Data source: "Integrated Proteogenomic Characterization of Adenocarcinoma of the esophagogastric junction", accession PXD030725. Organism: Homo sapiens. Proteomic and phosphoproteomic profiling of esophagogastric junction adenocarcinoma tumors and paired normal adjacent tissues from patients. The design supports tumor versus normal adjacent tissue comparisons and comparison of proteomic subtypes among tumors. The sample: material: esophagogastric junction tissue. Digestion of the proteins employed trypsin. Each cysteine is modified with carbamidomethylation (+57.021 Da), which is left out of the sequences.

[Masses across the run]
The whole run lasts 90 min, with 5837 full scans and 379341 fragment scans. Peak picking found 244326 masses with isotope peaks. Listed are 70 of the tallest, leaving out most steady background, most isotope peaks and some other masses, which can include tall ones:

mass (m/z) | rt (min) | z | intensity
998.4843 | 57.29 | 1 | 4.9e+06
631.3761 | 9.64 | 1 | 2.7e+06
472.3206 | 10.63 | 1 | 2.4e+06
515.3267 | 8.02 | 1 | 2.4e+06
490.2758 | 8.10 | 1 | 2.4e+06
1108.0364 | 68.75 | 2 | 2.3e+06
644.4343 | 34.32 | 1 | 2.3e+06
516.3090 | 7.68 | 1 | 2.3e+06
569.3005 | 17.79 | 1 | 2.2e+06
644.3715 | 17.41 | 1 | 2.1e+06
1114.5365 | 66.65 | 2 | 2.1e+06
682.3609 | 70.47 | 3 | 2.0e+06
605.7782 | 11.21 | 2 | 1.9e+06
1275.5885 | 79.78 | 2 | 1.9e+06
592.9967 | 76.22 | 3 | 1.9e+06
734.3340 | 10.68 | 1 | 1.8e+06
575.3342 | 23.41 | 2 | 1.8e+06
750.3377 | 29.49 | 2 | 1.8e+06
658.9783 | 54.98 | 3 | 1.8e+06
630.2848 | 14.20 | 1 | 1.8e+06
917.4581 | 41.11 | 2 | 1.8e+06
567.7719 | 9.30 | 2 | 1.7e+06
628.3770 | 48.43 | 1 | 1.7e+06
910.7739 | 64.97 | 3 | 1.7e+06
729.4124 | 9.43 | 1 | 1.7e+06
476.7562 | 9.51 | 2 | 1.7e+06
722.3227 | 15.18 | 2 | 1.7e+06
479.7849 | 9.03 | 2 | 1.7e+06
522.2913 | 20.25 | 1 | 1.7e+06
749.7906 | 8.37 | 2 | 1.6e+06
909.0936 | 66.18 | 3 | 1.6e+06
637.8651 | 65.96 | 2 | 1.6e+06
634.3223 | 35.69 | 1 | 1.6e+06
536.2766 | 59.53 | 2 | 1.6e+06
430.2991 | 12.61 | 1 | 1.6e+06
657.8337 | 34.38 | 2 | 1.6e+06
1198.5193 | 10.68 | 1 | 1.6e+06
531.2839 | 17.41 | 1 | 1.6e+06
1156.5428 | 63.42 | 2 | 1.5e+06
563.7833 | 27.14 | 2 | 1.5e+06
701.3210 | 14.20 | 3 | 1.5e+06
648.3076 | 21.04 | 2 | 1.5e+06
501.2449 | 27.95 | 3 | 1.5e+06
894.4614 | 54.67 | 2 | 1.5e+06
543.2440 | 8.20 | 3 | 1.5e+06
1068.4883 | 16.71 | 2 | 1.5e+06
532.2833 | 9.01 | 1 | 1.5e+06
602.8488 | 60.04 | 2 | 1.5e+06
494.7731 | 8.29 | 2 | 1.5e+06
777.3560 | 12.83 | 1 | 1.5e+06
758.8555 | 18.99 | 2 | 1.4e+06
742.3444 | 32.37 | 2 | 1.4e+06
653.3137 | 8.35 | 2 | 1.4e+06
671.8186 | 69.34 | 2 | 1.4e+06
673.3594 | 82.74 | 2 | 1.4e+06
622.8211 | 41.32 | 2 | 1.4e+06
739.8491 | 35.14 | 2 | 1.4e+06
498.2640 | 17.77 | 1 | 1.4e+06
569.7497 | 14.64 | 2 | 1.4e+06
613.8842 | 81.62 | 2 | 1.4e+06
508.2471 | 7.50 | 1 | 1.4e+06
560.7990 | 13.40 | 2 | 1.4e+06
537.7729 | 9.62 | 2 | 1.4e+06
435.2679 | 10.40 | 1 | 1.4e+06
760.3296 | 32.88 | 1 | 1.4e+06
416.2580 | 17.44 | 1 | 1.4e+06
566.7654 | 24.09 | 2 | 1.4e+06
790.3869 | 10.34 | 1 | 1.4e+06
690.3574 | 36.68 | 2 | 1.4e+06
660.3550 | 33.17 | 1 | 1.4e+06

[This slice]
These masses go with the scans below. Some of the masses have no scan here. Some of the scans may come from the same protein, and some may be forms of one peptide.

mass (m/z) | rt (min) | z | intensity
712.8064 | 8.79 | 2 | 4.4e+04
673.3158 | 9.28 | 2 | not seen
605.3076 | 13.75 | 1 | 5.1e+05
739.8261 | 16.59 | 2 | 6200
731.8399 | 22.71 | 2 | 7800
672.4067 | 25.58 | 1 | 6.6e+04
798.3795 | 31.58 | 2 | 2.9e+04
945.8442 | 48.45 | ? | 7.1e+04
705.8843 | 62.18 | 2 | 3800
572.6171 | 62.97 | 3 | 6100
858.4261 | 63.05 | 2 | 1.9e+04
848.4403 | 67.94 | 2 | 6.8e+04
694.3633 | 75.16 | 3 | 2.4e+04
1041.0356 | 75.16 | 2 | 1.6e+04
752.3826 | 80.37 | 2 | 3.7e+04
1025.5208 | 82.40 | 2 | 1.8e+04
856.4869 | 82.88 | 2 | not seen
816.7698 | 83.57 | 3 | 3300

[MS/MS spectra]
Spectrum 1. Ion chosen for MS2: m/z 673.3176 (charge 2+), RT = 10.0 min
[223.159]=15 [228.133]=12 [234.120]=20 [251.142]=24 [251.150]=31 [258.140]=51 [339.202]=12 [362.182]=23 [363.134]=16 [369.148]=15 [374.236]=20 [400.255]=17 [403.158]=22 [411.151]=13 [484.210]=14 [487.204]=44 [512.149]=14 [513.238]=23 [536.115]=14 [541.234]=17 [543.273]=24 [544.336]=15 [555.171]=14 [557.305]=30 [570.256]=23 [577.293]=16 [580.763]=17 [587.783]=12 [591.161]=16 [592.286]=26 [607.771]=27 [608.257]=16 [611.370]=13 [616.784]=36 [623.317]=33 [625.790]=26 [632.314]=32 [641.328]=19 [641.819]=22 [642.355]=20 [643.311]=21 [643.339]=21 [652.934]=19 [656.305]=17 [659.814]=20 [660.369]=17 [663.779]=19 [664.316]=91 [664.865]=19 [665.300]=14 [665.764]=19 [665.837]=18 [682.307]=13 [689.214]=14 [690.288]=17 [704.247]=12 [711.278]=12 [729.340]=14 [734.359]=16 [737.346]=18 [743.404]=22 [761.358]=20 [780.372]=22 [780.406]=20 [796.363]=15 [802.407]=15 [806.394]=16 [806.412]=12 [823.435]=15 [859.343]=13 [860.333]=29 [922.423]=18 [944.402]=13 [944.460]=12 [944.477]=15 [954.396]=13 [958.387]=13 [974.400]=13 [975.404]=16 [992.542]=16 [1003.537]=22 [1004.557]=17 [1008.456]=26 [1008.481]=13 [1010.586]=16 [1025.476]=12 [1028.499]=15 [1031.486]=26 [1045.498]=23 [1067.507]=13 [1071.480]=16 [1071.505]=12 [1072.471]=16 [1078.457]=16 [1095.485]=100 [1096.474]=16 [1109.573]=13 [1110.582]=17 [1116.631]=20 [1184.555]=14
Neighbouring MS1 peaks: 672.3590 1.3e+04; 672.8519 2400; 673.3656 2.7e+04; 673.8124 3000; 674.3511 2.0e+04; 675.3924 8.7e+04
Proposed sequence: LHSSDM(+15.99)N(+0.98)GLVQK
Probability correct: 0.98
Other possibilities: none found
Source protein: Laminin subunit alpha-4 (LAMA4, Q16363)
Peaks accounted for: 1095.485 y10, 664.316 precursor-H2O++, 258.140 y2-NH3, 616.784 y11++, 251.150 b2, 607.771 y11-H2O++, 1008.456 y9, 374.236 y3, 642.355 y6-NH3, 1071.480 b10, 608.257 y11-NH3++, 1078.457 y10-NH3, 223.159 a2, 544.336 y5, 954.396 b9-H2O, 806.412 y7, 944.460 y9-CH4SO

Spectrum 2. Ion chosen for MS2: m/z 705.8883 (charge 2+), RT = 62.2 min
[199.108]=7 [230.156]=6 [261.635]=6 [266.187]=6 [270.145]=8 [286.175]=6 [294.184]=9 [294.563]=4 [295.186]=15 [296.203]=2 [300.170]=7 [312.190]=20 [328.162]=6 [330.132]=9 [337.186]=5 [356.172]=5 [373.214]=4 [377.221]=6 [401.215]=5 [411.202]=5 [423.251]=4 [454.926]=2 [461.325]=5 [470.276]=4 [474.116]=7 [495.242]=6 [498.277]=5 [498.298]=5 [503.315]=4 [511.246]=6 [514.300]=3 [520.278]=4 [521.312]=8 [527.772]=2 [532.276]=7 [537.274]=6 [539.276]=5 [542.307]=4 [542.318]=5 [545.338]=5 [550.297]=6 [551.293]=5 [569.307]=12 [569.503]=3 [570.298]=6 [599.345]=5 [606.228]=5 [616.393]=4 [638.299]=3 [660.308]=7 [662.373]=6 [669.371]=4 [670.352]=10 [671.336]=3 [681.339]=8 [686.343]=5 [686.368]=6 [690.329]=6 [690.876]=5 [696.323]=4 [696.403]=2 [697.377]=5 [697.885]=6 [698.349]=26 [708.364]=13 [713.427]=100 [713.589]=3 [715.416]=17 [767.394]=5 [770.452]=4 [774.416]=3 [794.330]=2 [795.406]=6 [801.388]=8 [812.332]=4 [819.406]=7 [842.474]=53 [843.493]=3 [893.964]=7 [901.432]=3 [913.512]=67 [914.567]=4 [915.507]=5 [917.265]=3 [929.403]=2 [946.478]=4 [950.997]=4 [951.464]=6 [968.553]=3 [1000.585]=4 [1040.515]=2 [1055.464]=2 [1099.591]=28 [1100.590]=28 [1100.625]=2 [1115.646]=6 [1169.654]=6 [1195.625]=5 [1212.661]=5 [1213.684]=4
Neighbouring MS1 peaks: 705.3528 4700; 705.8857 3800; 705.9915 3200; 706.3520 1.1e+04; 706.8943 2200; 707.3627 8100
Proposed sequence: PTLWAEPASVIAR
Probability correct: 0.99
Other possibilities: none found
Source protein: Leukocyte immunoglobulin-like receptor subfamily B member 5 (LILRB5, O75023)
Peaks accounted for: 713.427 y7, 913.512 y9, 842.474 y8, 1100.590 y10 13C, 1099.591 y10, 698.349 b6, 312.190 b3, 569.307 b5, 670.352 a6, 294.184 b3-H2O, 199.108 b2, 300.170 internal LW, 795.406 b7, 550.297 y10++, 545.338 y5, 498.277 b4, 401.215 internal TLW, 697.377 precursor-NH3++, 1195.625 y11-NH3, 551.293 b5-H2O, 599.345 y6-NH3, 1212.661 y11, 470.276 a4, 696.403 y7-NH3

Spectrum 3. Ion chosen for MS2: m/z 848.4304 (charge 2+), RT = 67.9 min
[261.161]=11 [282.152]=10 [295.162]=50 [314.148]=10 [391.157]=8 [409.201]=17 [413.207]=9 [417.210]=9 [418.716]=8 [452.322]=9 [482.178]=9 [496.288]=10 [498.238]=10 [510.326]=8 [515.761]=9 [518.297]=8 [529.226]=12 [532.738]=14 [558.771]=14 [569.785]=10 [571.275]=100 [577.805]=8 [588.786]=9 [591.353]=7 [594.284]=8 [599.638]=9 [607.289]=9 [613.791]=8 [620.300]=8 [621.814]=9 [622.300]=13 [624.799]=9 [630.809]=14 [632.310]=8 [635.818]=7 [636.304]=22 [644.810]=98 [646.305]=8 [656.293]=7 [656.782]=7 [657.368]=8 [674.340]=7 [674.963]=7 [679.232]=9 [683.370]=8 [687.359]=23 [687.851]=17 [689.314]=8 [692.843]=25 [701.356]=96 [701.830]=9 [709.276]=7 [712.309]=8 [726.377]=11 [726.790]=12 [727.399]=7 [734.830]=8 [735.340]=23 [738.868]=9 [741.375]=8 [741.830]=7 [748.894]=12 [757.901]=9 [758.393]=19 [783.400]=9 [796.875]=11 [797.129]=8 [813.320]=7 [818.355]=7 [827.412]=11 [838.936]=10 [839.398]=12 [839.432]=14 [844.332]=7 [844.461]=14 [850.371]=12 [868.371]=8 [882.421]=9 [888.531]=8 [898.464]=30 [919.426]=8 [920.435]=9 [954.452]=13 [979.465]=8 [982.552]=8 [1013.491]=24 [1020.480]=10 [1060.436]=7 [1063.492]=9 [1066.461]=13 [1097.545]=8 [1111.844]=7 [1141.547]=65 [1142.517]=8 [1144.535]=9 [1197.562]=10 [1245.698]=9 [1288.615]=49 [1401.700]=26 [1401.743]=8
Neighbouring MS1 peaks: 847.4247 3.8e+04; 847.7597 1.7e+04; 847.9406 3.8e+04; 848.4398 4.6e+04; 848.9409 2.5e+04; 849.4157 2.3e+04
Proposed sequence: RPELTETADQFILY
Probability correct: 0.99
Other possibilities: none found
Source protein: Laminin subunit alpha-4 (LAMA4, Q16363)
Peaks accounted for: 571.275 b10++, 644.810 b11++, 701.356 b12++, 1141.547 b10, 295.162 y2, 1288.615 b11, 898.464 b8, 1401.700 b12, 692.843 b12-NH3++, 1013.491 b9, 636.304 b11-NH3++, 839.432 precursor-H2O++, 748.894 b13-H2O++, 827.412 b7, 726.377 b6, 261.161 internal FI, 498.238 b9-H2O++, 496.288 b4, 757.901 b13++, 683.370 y5, 635.818 b11-H2O++

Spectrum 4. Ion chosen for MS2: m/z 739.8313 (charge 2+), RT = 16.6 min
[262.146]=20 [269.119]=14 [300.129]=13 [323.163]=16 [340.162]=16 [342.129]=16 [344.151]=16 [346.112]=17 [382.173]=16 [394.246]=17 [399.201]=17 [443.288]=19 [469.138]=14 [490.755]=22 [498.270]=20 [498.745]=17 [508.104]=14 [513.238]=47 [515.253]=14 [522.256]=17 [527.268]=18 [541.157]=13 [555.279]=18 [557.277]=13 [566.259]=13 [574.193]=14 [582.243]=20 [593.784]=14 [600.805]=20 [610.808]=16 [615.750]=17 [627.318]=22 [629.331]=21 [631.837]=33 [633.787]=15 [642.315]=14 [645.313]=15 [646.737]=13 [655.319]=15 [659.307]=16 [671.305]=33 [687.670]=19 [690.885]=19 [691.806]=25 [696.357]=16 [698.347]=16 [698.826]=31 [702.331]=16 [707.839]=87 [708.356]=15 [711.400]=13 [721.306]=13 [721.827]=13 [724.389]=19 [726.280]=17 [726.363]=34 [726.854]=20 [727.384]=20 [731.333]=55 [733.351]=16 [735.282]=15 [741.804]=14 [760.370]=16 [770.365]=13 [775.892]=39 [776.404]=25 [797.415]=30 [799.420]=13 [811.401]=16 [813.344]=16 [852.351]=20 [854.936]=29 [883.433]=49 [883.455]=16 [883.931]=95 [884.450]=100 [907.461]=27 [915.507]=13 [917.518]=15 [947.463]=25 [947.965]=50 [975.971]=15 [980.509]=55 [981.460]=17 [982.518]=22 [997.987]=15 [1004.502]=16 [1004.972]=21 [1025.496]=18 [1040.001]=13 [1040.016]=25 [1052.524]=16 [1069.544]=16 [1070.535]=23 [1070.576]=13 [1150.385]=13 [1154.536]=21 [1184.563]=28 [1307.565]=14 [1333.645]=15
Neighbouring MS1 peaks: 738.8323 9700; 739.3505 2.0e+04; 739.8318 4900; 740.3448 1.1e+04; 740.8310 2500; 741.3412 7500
Proposed sequence: M(+15.99)FDGQSAVEVHSR
Probability correct: 0.99
Other possibilities: none found
Source protein: Laminin subunit alpha-4 (LAMA4, Q16363)
Peaks accounted for: 884.450 y8, 731.333 precursor-NH3++, 797.415 y7, 1184.563 y11, 627.318 y5, 852.351 b8, 262.146 y2, 498.270 y4, 399.201 y3, 1052.524 y10-NH3, 1069.544 y10, 382.173 y3-NH3, 735.282 b7-H2O

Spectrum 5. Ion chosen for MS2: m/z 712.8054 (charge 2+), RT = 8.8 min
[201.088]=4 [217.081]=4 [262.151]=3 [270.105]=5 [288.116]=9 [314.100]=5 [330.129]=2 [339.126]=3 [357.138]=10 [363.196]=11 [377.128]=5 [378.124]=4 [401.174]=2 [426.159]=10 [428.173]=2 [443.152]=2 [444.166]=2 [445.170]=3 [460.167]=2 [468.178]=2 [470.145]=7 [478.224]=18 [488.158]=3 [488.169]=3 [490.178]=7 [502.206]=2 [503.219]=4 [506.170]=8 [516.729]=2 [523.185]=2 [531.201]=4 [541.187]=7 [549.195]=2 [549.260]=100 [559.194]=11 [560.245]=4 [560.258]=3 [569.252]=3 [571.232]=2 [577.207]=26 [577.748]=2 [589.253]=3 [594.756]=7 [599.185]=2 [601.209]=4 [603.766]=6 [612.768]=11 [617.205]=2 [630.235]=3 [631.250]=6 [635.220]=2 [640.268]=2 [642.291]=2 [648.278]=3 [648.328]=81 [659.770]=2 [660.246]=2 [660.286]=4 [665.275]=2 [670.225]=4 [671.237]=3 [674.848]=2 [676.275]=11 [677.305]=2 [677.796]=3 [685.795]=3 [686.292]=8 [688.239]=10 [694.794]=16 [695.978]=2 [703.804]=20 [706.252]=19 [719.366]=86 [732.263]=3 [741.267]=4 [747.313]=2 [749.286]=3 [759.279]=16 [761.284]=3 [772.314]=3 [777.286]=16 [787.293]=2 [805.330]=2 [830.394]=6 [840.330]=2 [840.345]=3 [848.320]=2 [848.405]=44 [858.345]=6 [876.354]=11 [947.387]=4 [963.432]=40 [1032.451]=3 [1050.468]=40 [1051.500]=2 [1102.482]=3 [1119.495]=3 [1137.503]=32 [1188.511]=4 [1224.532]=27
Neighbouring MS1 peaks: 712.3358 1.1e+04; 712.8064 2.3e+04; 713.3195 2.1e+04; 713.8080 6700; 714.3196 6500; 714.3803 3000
Proposed sequence: AESSSDEAVADTSR
Probability correct: 0.99
Other possibilities: none found
Source protein: Laminin subunit alpha-4 (LAMA4, Q16363)
Peaks accounted for: 549.260 y5, 719.366 y7, 648.328 y6, 848.405 y8, 1050.468 y10, 963.432 y9, 1137.503 y11, 1224.532 y12, 577.207 b6, 703.804 precursor-H2O++, 706.252 b7, 478.224 y4, 759.279 b8-H2O, 777.286 b8, 612.768 y12++, 559.194 b6-H2O, 876.354 b9, 363.196 y3, 688.239 b7-H2O, 357.138 b4-H2O, 288.116 b3, 830.394 y8-H2O, 603.766 y12-H2O++, 858.345 b9-H2O, 270.105 b3-H2O, 377.128 internal SSSD, 201.088 b2, 560.245 y11-H2O++, 217.081 internal ES, 947.387 b10, 1119.495 y11-H2O, 1032.451 y10-H2O, 569.252 y11++, 262.151 y2, 444.166 b5-H2O, 516.729 y10-H2O++

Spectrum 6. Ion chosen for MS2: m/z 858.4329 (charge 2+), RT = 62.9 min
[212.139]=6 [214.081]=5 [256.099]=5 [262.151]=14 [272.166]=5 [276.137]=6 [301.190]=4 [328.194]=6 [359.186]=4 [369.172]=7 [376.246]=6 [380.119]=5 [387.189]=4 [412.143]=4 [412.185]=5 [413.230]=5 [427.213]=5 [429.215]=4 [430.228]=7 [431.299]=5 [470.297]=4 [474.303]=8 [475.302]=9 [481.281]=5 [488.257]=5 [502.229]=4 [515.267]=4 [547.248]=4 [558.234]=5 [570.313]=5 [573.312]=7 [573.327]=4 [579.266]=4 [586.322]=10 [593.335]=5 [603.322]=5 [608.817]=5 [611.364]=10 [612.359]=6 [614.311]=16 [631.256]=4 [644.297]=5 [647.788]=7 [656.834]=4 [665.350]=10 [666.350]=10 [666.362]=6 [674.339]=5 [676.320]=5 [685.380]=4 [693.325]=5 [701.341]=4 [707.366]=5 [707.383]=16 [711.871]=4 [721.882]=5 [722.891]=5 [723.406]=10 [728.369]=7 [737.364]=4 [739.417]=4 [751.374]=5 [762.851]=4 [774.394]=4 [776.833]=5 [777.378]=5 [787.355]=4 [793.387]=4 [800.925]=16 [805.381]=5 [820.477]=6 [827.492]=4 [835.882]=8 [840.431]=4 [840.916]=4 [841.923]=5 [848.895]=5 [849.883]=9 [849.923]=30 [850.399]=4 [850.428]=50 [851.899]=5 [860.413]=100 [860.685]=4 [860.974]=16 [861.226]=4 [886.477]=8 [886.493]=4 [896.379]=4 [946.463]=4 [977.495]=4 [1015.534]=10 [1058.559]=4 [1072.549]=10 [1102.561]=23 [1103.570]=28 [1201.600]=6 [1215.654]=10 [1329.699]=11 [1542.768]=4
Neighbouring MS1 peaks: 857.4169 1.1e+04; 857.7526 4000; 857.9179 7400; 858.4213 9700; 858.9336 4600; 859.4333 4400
Proposed sequence: DGTINLSEFQHVISR
Probability correct: 0.99
Other possibilities: none found
Source protein: Calcium and integrin-binding protein 1 (CIB1, Q99828)
Peaks accounted for: 850.428 precursor-NH3++ 13C, 849.923 precursor-NH3++, 1103.570 y9 13C, 1102.561 y9, 800.925 y14++, 614.311 b6, 262.151 y2, 1329.699 y11, 1215.654 y10, 1015.534 y8, 586.322 a6, 611.364 y5, 665.350 y11++, 474.303 y4, 369.172 b4-H2O, 721.882 y12++, 387.189 b4, 886.493 y7, 656.834 y11-NH3++, 701.341 b7, 739.417 y6

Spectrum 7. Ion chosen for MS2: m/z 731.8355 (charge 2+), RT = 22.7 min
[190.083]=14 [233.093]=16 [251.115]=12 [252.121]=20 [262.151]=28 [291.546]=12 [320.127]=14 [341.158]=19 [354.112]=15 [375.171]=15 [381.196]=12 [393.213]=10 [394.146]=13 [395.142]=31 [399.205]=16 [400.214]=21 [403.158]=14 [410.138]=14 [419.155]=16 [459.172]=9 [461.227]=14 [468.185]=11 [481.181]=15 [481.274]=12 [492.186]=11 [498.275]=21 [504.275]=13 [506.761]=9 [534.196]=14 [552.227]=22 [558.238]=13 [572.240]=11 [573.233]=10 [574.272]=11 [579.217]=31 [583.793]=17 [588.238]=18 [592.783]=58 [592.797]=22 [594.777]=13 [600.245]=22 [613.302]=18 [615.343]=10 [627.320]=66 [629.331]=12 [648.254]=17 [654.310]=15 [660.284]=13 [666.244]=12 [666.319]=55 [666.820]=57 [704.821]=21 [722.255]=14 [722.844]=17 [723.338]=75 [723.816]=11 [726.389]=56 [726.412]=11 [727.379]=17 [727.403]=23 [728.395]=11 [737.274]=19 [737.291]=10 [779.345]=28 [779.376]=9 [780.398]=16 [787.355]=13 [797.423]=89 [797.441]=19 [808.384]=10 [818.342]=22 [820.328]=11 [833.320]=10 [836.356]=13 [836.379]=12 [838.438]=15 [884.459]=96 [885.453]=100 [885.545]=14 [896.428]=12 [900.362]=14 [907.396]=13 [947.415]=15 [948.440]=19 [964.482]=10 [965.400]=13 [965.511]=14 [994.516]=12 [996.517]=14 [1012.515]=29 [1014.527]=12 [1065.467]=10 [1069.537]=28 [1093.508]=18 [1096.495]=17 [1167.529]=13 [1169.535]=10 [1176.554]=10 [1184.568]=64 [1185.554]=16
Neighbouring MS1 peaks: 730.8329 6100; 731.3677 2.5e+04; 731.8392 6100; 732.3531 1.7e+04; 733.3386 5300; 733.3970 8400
Relative to scan 4, this peptide measures about 15.99 Da lighter. Shared peaks include that scan's y2, y3, y4, y5, y7, y8, y10 and y11. Shifted by that mass: that scan's b8 to 836.356.
Proposed sequence: MFDGQSAVEVHSR
Probability correct: 0.99
Other possibilities: none found
Source protein: Laminin subunit alpha-4 (LAMA4, Q16363)
Peaks accounted for: 884.459 y8, 797.423 y7, 627.320 y5, 1184.568 y11, 592.783 y11++, 666.820 y12++ 13C, 726.389 y6, 666.319 y12++, 579.217 b5, 1012.515 y9, 262.151 y2, 1069.537 y10, 818.342 b8-H2O, 498.275 y4, 722.844 precursor-H2O++, 780.398 y7-NH3, 399.205 y3, 965.400 b9, 394.146 b3, 836.356 b8, 1167.529 y11-NH3, 381.196 y3-H2O, 666.244 b6, 994.516 y9-H2O, 737.291 b7, 506.761 y9++

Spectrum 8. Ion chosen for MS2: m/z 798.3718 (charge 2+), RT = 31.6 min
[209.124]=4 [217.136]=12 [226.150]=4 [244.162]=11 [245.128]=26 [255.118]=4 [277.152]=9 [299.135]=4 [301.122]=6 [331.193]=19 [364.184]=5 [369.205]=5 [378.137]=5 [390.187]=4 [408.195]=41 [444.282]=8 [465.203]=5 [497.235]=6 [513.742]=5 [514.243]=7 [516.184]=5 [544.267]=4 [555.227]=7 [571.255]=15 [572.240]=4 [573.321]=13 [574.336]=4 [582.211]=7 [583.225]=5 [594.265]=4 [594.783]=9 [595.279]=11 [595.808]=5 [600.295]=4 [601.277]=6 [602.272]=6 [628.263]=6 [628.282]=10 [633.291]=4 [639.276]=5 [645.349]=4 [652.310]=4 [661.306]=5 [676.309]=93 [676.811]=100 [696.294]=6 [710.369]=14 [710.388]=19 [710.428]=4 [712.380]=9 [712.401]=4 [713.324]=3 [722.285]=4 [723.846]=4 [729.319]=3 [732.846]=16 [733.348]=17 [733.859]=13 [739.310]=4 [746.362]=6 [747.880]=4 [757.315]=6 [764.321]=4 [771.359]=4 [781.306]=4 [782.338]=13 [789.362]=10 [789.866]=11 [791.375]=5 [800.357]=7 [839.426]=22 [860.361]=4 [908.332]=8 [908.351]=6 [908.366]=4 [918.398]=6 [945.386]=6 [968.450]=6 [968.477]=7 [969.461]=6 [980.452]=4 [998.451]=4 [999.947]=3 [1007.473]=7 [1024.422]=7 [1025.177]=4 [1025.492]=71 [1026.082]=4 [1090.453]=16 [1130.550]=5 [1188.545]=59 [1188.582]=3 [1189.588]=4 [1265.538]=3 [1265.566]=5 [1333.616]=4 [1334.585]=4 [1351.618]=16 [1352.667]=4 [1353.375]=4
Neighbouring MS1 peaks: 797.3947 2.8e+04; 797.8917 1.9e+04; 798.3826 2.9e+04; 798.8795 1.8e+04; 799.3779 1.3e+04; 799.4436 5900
Proposed sequence: MLYYGEEHELSPK
Probability correct: 0.99
Other possibilities: none found
Source protein: Laminin subunit alpha-4 (LAMA4, Q16363)
Peaks accounted for: 676.811 y11++ 13C, 676.309 y11++, 1025.492 y9, 1188.545 y10, 408.195 b3, 245.128 b2, 839.426 y7, 710.388 y6, 331.193 y3, 733.348 y12++ 13C, 732.846 y12++, 1351.618 y11, 571.255 b4, 573.321 y5, 217.136 a2, 595.279 y10++ 13C, 789.866 precursor-NH3++, 244.162 y2, 628.282 b5, 789.362 precursor-H2O++, 277.152 internal LY, 594.783 y10++, 444.282 y4, 968.477 y8, 1007.473 y9-H2O, 757.315 b6, 497.235 internal LYYG, 723.846 y12-H2O++, 1334.585 b11-H2O, 633.291 b10++, 739.310 b6-H2O, 1333.616 y11-H2O, 390.187 b3-H2O, 1265.538 b10

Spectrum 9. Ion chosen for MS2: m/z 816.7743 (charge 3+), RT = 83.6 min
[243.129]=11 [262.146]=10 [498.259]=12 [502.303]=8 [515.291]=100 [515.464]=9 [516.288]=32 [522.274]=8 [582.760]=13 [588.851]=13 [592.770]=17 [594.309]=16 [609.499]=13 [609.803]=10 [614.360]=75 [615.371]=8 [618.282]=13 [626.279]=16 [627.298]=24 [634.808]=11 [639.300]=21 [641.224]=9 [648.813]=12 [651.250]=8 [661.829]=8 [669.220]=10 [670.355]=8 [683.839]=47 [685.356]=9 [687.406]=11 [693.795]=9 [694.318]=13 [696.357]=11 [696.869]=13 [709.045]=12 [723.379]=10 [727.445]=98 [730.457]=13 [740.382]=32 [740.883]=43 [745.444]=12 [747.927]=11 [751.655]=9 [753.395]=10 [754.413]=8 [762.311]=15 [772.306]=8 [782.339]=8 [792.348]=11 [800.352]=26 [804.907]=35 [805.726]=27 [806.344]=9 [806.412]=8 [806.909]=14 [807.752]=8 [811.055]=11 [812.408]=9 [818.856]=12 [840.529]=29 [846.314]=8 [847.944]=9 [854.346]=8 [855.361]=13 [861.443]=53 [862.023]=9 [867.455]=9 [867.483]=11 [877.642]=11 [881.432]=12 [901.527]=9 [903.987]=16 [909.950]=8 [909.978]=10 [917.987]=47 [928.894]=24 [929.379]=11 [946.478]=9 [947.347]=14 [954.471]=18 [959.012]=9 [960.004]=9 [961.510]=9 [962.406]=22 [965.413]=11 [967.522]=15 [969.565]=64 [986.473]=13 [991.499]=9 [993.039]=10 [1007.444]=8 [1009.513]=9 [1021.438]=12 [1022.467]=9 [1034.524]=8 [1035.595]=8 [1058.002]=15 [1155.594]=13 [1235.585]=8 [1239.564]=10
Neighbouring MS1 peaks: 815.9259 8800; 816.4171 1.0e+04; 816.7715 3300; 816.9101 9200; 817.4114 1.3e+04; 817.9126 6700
Proposed sequence: KNPQVWSNPSDLLEILVPGVSR
Probability correct: 0.90
Other possibilities: none found
Source protein: Leukocyte immunoglobulin-like receptor subfamily B member 5 (LILRB5, O75023)
Peaks accounted for: 515.291 y5, 727.445 y7, 614.360 y6, 969.565 y9, 861.443 b15++, 683.839 b12++, 917.987 b16++, 740.883 b13++ 13C, 804.907 b14++, 740.382 b13++, 840.529 y8, 627.298 b11++, 954.471 b8, 967.522 b17++, 618.282 b11-H2O++, 498.259 y5-NH3, 747.927 y14++, 753.395 b6, 262.146 y2, 959.012 b17-NH3++, 1235.585 b11-H2O

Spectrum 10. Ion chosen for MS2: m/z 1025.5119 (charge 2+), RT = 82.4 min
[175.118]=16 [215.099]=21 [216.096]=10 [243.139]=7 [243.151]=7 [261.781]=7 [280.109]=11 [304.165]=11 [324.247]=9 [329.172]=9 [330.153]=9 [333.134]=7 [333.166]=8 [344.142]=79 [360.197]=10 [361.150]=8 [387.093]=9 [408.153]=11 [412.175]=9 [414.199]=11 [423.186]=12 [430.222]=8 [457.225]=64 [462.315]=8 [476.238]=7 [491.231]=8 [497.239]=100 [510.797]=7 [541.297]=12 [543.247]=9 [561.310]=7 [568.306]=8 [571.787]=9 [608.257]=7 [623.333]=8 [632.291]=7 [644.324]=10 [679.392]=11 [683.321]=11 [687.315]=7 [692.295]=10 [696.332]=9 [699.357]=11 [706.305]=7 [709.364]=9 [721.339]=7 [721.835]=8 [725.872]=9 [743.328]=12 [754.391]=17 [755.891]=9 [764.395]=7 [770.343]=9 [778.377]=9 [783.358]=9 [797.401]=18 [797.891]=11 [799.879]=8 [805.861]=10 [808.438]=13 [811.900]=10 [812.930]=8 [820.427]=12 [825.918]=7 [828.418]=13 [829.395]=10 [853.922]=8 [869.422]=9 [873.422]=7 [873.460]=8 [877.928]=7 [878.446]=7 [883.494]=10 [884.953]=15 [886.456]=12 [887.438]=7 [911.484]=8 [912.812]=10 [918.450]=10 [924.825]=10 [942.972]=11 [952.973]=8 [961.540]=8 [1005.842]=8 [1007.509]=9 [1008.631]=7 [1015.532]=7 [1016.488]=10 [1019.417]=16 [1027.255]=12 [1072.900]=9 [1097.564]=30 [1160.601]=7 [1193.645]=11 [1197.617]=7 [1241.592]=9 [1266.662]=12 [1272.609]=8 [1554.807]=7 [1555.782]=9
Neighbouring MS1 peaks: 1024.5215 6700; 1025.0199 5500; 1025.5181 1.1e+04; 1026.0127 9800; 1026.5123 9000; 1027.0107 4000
Proposed sequence: DVEIPLDSKPVSSWPAYF
Probability correct: 0.99
Other possibilities: none found
Source protein: Laminin subunit alpha-4 (LAMA4, Q16363)
Peaks accounted for: 497.239 y4, 344.142 b3, 457.225 b4, 215.099 b2, 797.401 y14++, 541.297 internal PLDSK, 683.321 y5, 1193.645 b11, 942.972 b17++, 1016.488 precursor-H2O++, 918.450 y16++, 869.422 b8, 770.343 y6, 361.150 internal SSW, 825.918 b15++, 764.395 b7-H2O

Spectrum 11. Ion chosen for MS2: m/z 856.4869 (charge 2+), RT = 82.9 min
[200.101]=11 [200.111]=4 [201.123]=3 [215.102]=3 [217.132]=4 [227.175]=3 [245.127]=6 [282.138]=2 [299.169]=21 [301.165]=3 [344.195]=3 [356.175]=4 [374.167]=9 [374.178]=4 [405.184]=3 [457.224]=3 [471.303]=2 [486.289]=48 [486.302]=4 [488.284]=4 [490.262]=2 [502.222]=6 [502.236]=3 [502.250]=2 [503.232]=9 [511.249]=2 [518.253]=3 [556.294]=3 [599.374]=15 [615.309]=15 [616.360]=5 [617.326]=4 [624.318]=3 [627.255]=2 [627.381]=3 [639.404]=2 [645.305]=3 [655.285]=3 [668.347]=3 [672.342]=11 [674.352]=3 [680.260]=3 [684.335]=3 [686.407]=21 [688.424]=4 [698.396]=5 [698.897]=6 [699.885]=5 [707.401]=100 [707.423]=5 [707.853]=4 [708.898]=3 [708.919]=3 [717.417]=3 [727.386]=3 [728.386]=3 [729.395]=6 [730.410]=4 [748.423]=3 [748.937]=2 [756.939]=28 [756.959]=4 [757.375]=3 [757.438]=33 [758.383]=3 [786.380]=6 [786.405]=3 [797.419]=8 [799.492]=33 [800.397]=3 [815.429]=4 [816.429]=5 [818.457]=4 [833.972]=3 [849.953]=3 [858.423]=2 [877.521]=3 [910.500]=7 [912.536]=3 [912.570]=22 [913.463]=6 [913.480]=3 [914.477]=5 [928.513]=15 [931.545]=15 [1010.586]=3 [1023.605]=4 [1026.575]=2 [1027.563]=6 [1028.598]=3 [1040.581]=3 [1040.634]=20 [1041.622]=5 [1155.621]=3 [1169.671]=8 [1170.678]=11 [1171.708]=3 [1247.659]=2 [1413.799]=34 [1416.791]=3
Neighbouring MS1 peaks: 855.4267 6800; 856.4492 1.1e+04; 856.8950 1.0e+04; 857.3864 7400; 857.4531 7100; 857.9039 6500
Proposed sequence: AQVPFEQILSLPELK
Probability correct: 0.99
Other possibilities: none found
Source protein: Calcium and integrin-binding protein 1 (CIB1, Q99828)
Peaks accounted for: 707.401 y12++, 486.289 y4, 1413.799 y12, 799.492 y7, 757.438 y13++ 13C, 756.939 y13++, 912.570 y8, 299.169 b3, 686.407 y6, 1040.634 y9, 615.309 internal PFEQI, 599.374 y5, 672.342 b6, 200.101 b2, 1170.678 y10 13C, 374.167 internal PFE, 1169.671 y10, 698.897 y12-NH3++, 245.127 internal PF, 698.396 y12-H2O++, 1023.605 y9-NH3, 217.132 internal PF-CO, 913.480 b8, 800.397 b7, 748.423 y13-NH3++, 201.123 internal LS, 227.175 internal IL, 344.195 internal VPF, 1026.575 b9

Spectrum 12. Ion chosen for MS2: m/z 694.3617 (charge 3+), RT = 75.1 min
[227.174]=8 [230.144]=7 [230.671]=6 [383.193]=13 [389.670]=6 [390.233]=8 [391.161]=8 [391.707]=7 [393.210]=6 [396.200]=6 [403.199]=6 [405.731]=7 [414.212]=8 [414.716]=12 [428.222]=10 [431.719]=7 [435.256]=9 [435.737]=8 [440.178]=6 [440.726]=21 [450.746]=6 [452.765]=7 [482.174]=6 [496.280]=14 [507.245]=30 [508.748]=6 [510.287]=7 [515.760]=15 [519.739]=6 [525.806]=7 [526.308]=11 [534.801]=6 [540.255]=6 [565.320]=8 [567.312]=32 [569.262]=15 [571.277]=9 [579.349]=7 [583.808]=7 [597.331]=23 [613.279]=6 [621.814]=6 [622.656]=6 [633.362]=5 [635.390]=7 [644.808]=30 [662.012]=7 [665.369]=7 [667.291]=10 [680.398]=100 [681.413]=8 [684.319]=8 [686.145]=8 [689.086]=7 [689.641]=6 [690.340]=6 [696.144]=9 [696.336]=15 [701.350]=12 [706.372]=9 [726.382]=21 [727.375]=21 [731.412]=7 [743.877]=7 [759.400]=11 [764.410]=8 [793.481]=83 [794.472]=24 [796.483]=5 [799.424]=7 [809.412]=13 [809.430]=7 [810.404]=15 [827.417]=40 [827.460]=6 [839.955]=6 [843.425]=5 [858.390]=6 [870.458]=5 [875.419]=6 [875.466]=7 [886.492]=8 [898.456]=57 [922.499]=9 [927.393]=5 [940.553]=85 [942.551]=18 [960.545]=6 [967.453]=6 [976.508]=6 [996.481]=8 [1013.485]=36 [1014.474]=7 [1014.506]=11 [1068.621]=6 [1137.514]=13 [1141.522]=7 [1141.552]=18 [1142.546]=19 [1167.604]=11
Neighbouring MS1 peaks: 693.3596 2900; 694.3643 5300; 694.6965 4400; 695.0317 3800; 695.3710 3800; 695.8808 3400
Against scan 3, the neutral mass is about 385.22 Da heavier. Shared peaks include scan 3's b6, b7, b8, b9, b10, b10++, b11++ and b12++.
Proposed sequence: RPELTETADQFILYLGSK
Probability correct: 0.99
Other possibilities: none found
Source protein: Laminin subunit alpha-4 (LAMA4, Q16363)
Peaks accounted for: 680.398 y6, 940.553 y8, 793.481 y7, 898.456 b8, 827.417 b7, 1013.485 b9, 567.312 y5, 507.245 b9++, 644.808 b11++, 597.331 b5, 440.726 b8-H2O++, 726.382 b6, 1142.546 b10 13C, 1141.552 b10, 810.404 b7-NH3, 496.280 b4, 809.412 b7-H2O, 701.350 b12++, 571.277 b10++, 996.481 b9-NH3, 227.174 internal IL, 391.161 internal DQF, 414.212 b7++, 799.424 a7, 583.808 y10-NH3++, 525.806 y9-H2O++, 1068.621 y9, 534.801 y9++, 870.458 a8

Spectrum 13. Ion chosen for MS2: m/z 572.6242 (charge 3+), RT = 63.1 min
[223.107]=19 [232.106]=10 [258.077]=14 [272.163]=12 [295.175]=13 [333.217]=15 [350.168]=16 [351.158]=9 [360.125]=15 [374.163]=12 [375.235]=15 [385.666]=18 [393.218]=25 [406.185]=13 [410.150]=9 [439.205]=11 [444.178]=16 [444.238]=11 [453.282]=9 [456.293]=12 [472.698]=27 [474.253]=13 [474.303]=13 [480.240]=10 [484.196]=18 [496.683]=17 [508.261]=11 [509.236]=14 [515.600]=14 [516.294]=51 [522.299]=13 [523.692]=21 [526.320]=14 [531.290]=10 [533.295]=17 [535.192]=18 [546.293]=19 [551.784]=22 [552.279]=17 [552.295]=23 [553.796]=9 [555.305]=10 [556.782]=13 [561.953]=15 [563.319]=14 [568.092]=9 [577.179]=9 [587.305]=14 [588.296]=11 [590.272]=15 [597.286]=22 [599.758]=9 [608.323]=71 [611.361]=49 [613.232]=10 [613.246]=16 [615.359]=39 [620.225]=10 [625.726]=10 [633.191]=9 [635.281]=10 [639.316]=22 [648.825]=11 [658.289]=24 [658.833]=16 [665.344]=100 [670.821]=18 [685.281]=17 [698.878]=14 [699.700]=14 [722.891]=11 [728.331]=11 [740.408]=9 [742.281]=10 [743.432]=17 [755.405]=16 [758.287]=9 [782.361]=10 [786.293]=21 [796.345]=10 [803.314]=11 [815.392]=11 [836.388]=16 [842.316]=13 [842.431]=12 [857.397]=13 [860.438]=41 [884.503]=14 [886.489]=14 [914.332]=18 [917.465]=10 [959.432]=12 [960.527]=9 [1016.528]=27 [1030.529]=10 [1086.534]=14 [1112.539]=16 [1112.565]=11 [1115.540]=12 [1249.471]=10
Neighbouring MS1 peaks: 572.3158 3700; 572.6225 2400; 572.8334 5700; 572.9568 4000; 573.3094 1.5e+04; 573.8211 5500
Same neutral mass as scan 6, in a different charge state and at about the same time. Recurring here: that scan's y4, y5, y7 and y11++.
Proposed sequence: DGTINLSEFQHVISR
Probability correct: 0.99
Other possibilities: none found
Source protein: Calcium and integrin-binding protein 1 (CIB1, Q99828)
Peaks accounted for: 665.344 y11++, 608.323 y10++, 611.361 y5, 551.784 y9++, 597.286 b6-NH3, 484.196 b5-NH3, 375.235 y3, 886.489 y7, 474.303 y4, 959.432 b9-H2O, 456.293 y4-H2O, 508.261 y8++

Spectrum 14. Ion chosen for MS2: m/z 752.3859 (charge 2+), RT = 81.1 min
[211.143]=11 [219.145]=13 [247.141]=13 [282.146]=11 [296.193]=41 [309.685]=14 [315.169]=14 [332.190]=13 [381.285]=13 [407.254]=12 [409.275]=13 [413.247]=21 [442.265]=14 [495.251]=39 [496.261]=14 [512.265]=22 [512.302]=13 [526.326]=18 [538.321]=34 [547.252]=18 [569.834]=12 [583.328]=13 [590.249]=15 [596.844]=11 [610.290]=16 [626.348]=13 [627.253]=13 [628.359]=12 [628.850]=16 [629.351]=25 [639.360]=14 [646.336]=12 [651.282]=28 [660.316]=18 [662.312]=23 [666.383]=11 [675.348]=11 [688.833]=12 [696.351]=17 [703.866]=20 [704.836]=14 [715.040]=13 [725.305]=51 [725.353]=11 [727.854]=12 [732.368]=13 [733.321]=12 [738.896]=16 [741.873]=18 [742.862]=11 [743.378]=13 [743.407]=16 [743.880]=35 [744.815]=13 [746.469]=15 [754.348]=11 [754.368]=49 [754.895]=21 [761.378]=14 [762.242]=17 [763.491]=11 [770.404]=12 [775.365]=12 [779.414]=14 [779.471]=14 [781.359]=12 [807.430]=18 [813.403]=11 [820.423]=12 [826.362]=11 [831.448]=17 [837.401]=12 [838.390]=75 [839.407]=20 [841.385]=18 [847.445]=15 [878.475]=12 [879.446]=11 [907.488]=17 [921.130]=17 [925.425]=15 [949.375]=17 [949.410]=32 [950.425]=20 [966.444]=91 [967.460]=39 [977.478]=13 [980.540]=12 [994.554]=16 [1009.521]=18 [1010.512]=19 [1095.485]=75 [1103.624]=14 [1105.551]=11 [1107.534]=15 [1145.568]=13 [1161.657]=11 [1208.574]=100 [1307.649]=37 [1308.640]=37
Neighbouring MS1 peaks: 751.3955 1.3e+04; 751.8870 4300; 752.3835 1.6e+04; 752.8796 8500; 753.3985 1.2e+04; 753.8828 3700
Proposed sequence: PVVLEQLDDYNAK
Probability correct: 0.99
Other possibilities: none found
Source protein: Laminin subunit alpha-4 (LAMA4, Q16363)
Peaks accounted for: 1208.574 y10, 966.444 y8, 838.390 y7, 1095.485 y9, 725.305 y6, 296.193 b3, 495.251 y4, 1307.649 y11, 743.880 precursor-NH3++, 538.321 b5, 949.410 y8-NH3, 703.866 y12++, 1009.521 b9, 610.290 y5, 315.169 y3-NH3, 779.471 b7, 743.378 precursor-H2O++, 409.275 b4, 332.190 y3, 381.285 a4, 666.383 b6

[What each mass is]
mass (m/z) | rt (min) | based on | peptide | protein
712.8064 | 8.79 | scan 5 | AESSSDEAVADTSR | LAMA4
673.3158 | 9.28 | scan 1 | LHSSDM(+15.99)N(+0.98)GLVQK | LAMA4
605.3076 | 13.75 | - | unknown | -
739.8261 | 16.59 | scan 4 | M(+15.99)FDGQSAVEVHSR | LAMA4
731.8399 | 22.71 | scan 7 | MFDGQSAVEVHSR | LAMA4
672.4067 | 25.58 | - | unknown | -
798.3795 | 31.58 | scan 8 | MLYYGEEHELSPK | LAMA4
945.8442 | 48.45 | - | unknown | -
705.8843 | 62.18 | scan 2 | PTLWAEPASVIAR | LILRB5
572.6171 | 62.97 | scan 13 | DGTINLSEFQHVISR | CIB1
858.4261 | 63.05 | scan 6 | DGTINLSEFQHVISR | CIB1
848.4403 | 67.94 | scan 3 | RPELTETADQFILY | LAMA4
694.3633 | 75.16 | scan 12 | RPELTETADQFILYLGSK | LAMA4
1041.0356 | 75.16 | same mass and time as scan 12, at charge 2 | RPELTETADQFILYLGSK | LAMA4
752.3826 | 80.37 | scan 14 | PVVLEQLDDYNAK | LAMA4
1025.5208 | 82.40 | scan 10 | DVEIPLDSKPVSSWPAYF | LAMA4
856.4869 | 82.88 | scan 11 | AQVPFEQILSLPELK | CIB1
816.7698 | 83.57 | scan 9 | KNPQVWSNPSDLLEILVPGVSR | LILRB5

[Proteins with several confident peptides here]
- Scans 1, 3, 4, 5, 7, 8, 10, 12 and 14: 8 peptides of Laminin subunit alpha-4 (LAMA4, Q16363). These scans cover residues 402-414, 472-484, 608-619, 683-696, 837-849, 871-888 and 914-931 of its 1823 residues.
- Scans 2 and 9: 2 peptides of Leukocyte immunoglobulin-like receptor subfamily B member 5 (LILRB5, O75023). These scans cover residues 29-41 and 201-222 of its 590 residues.
- Scans 6, 11 and 13: 2 peptides of Calcium and integrin-binding protein 1 (CIB1, Q99828). These scans cover residues 51-65 and 165-179 of its 191 residues.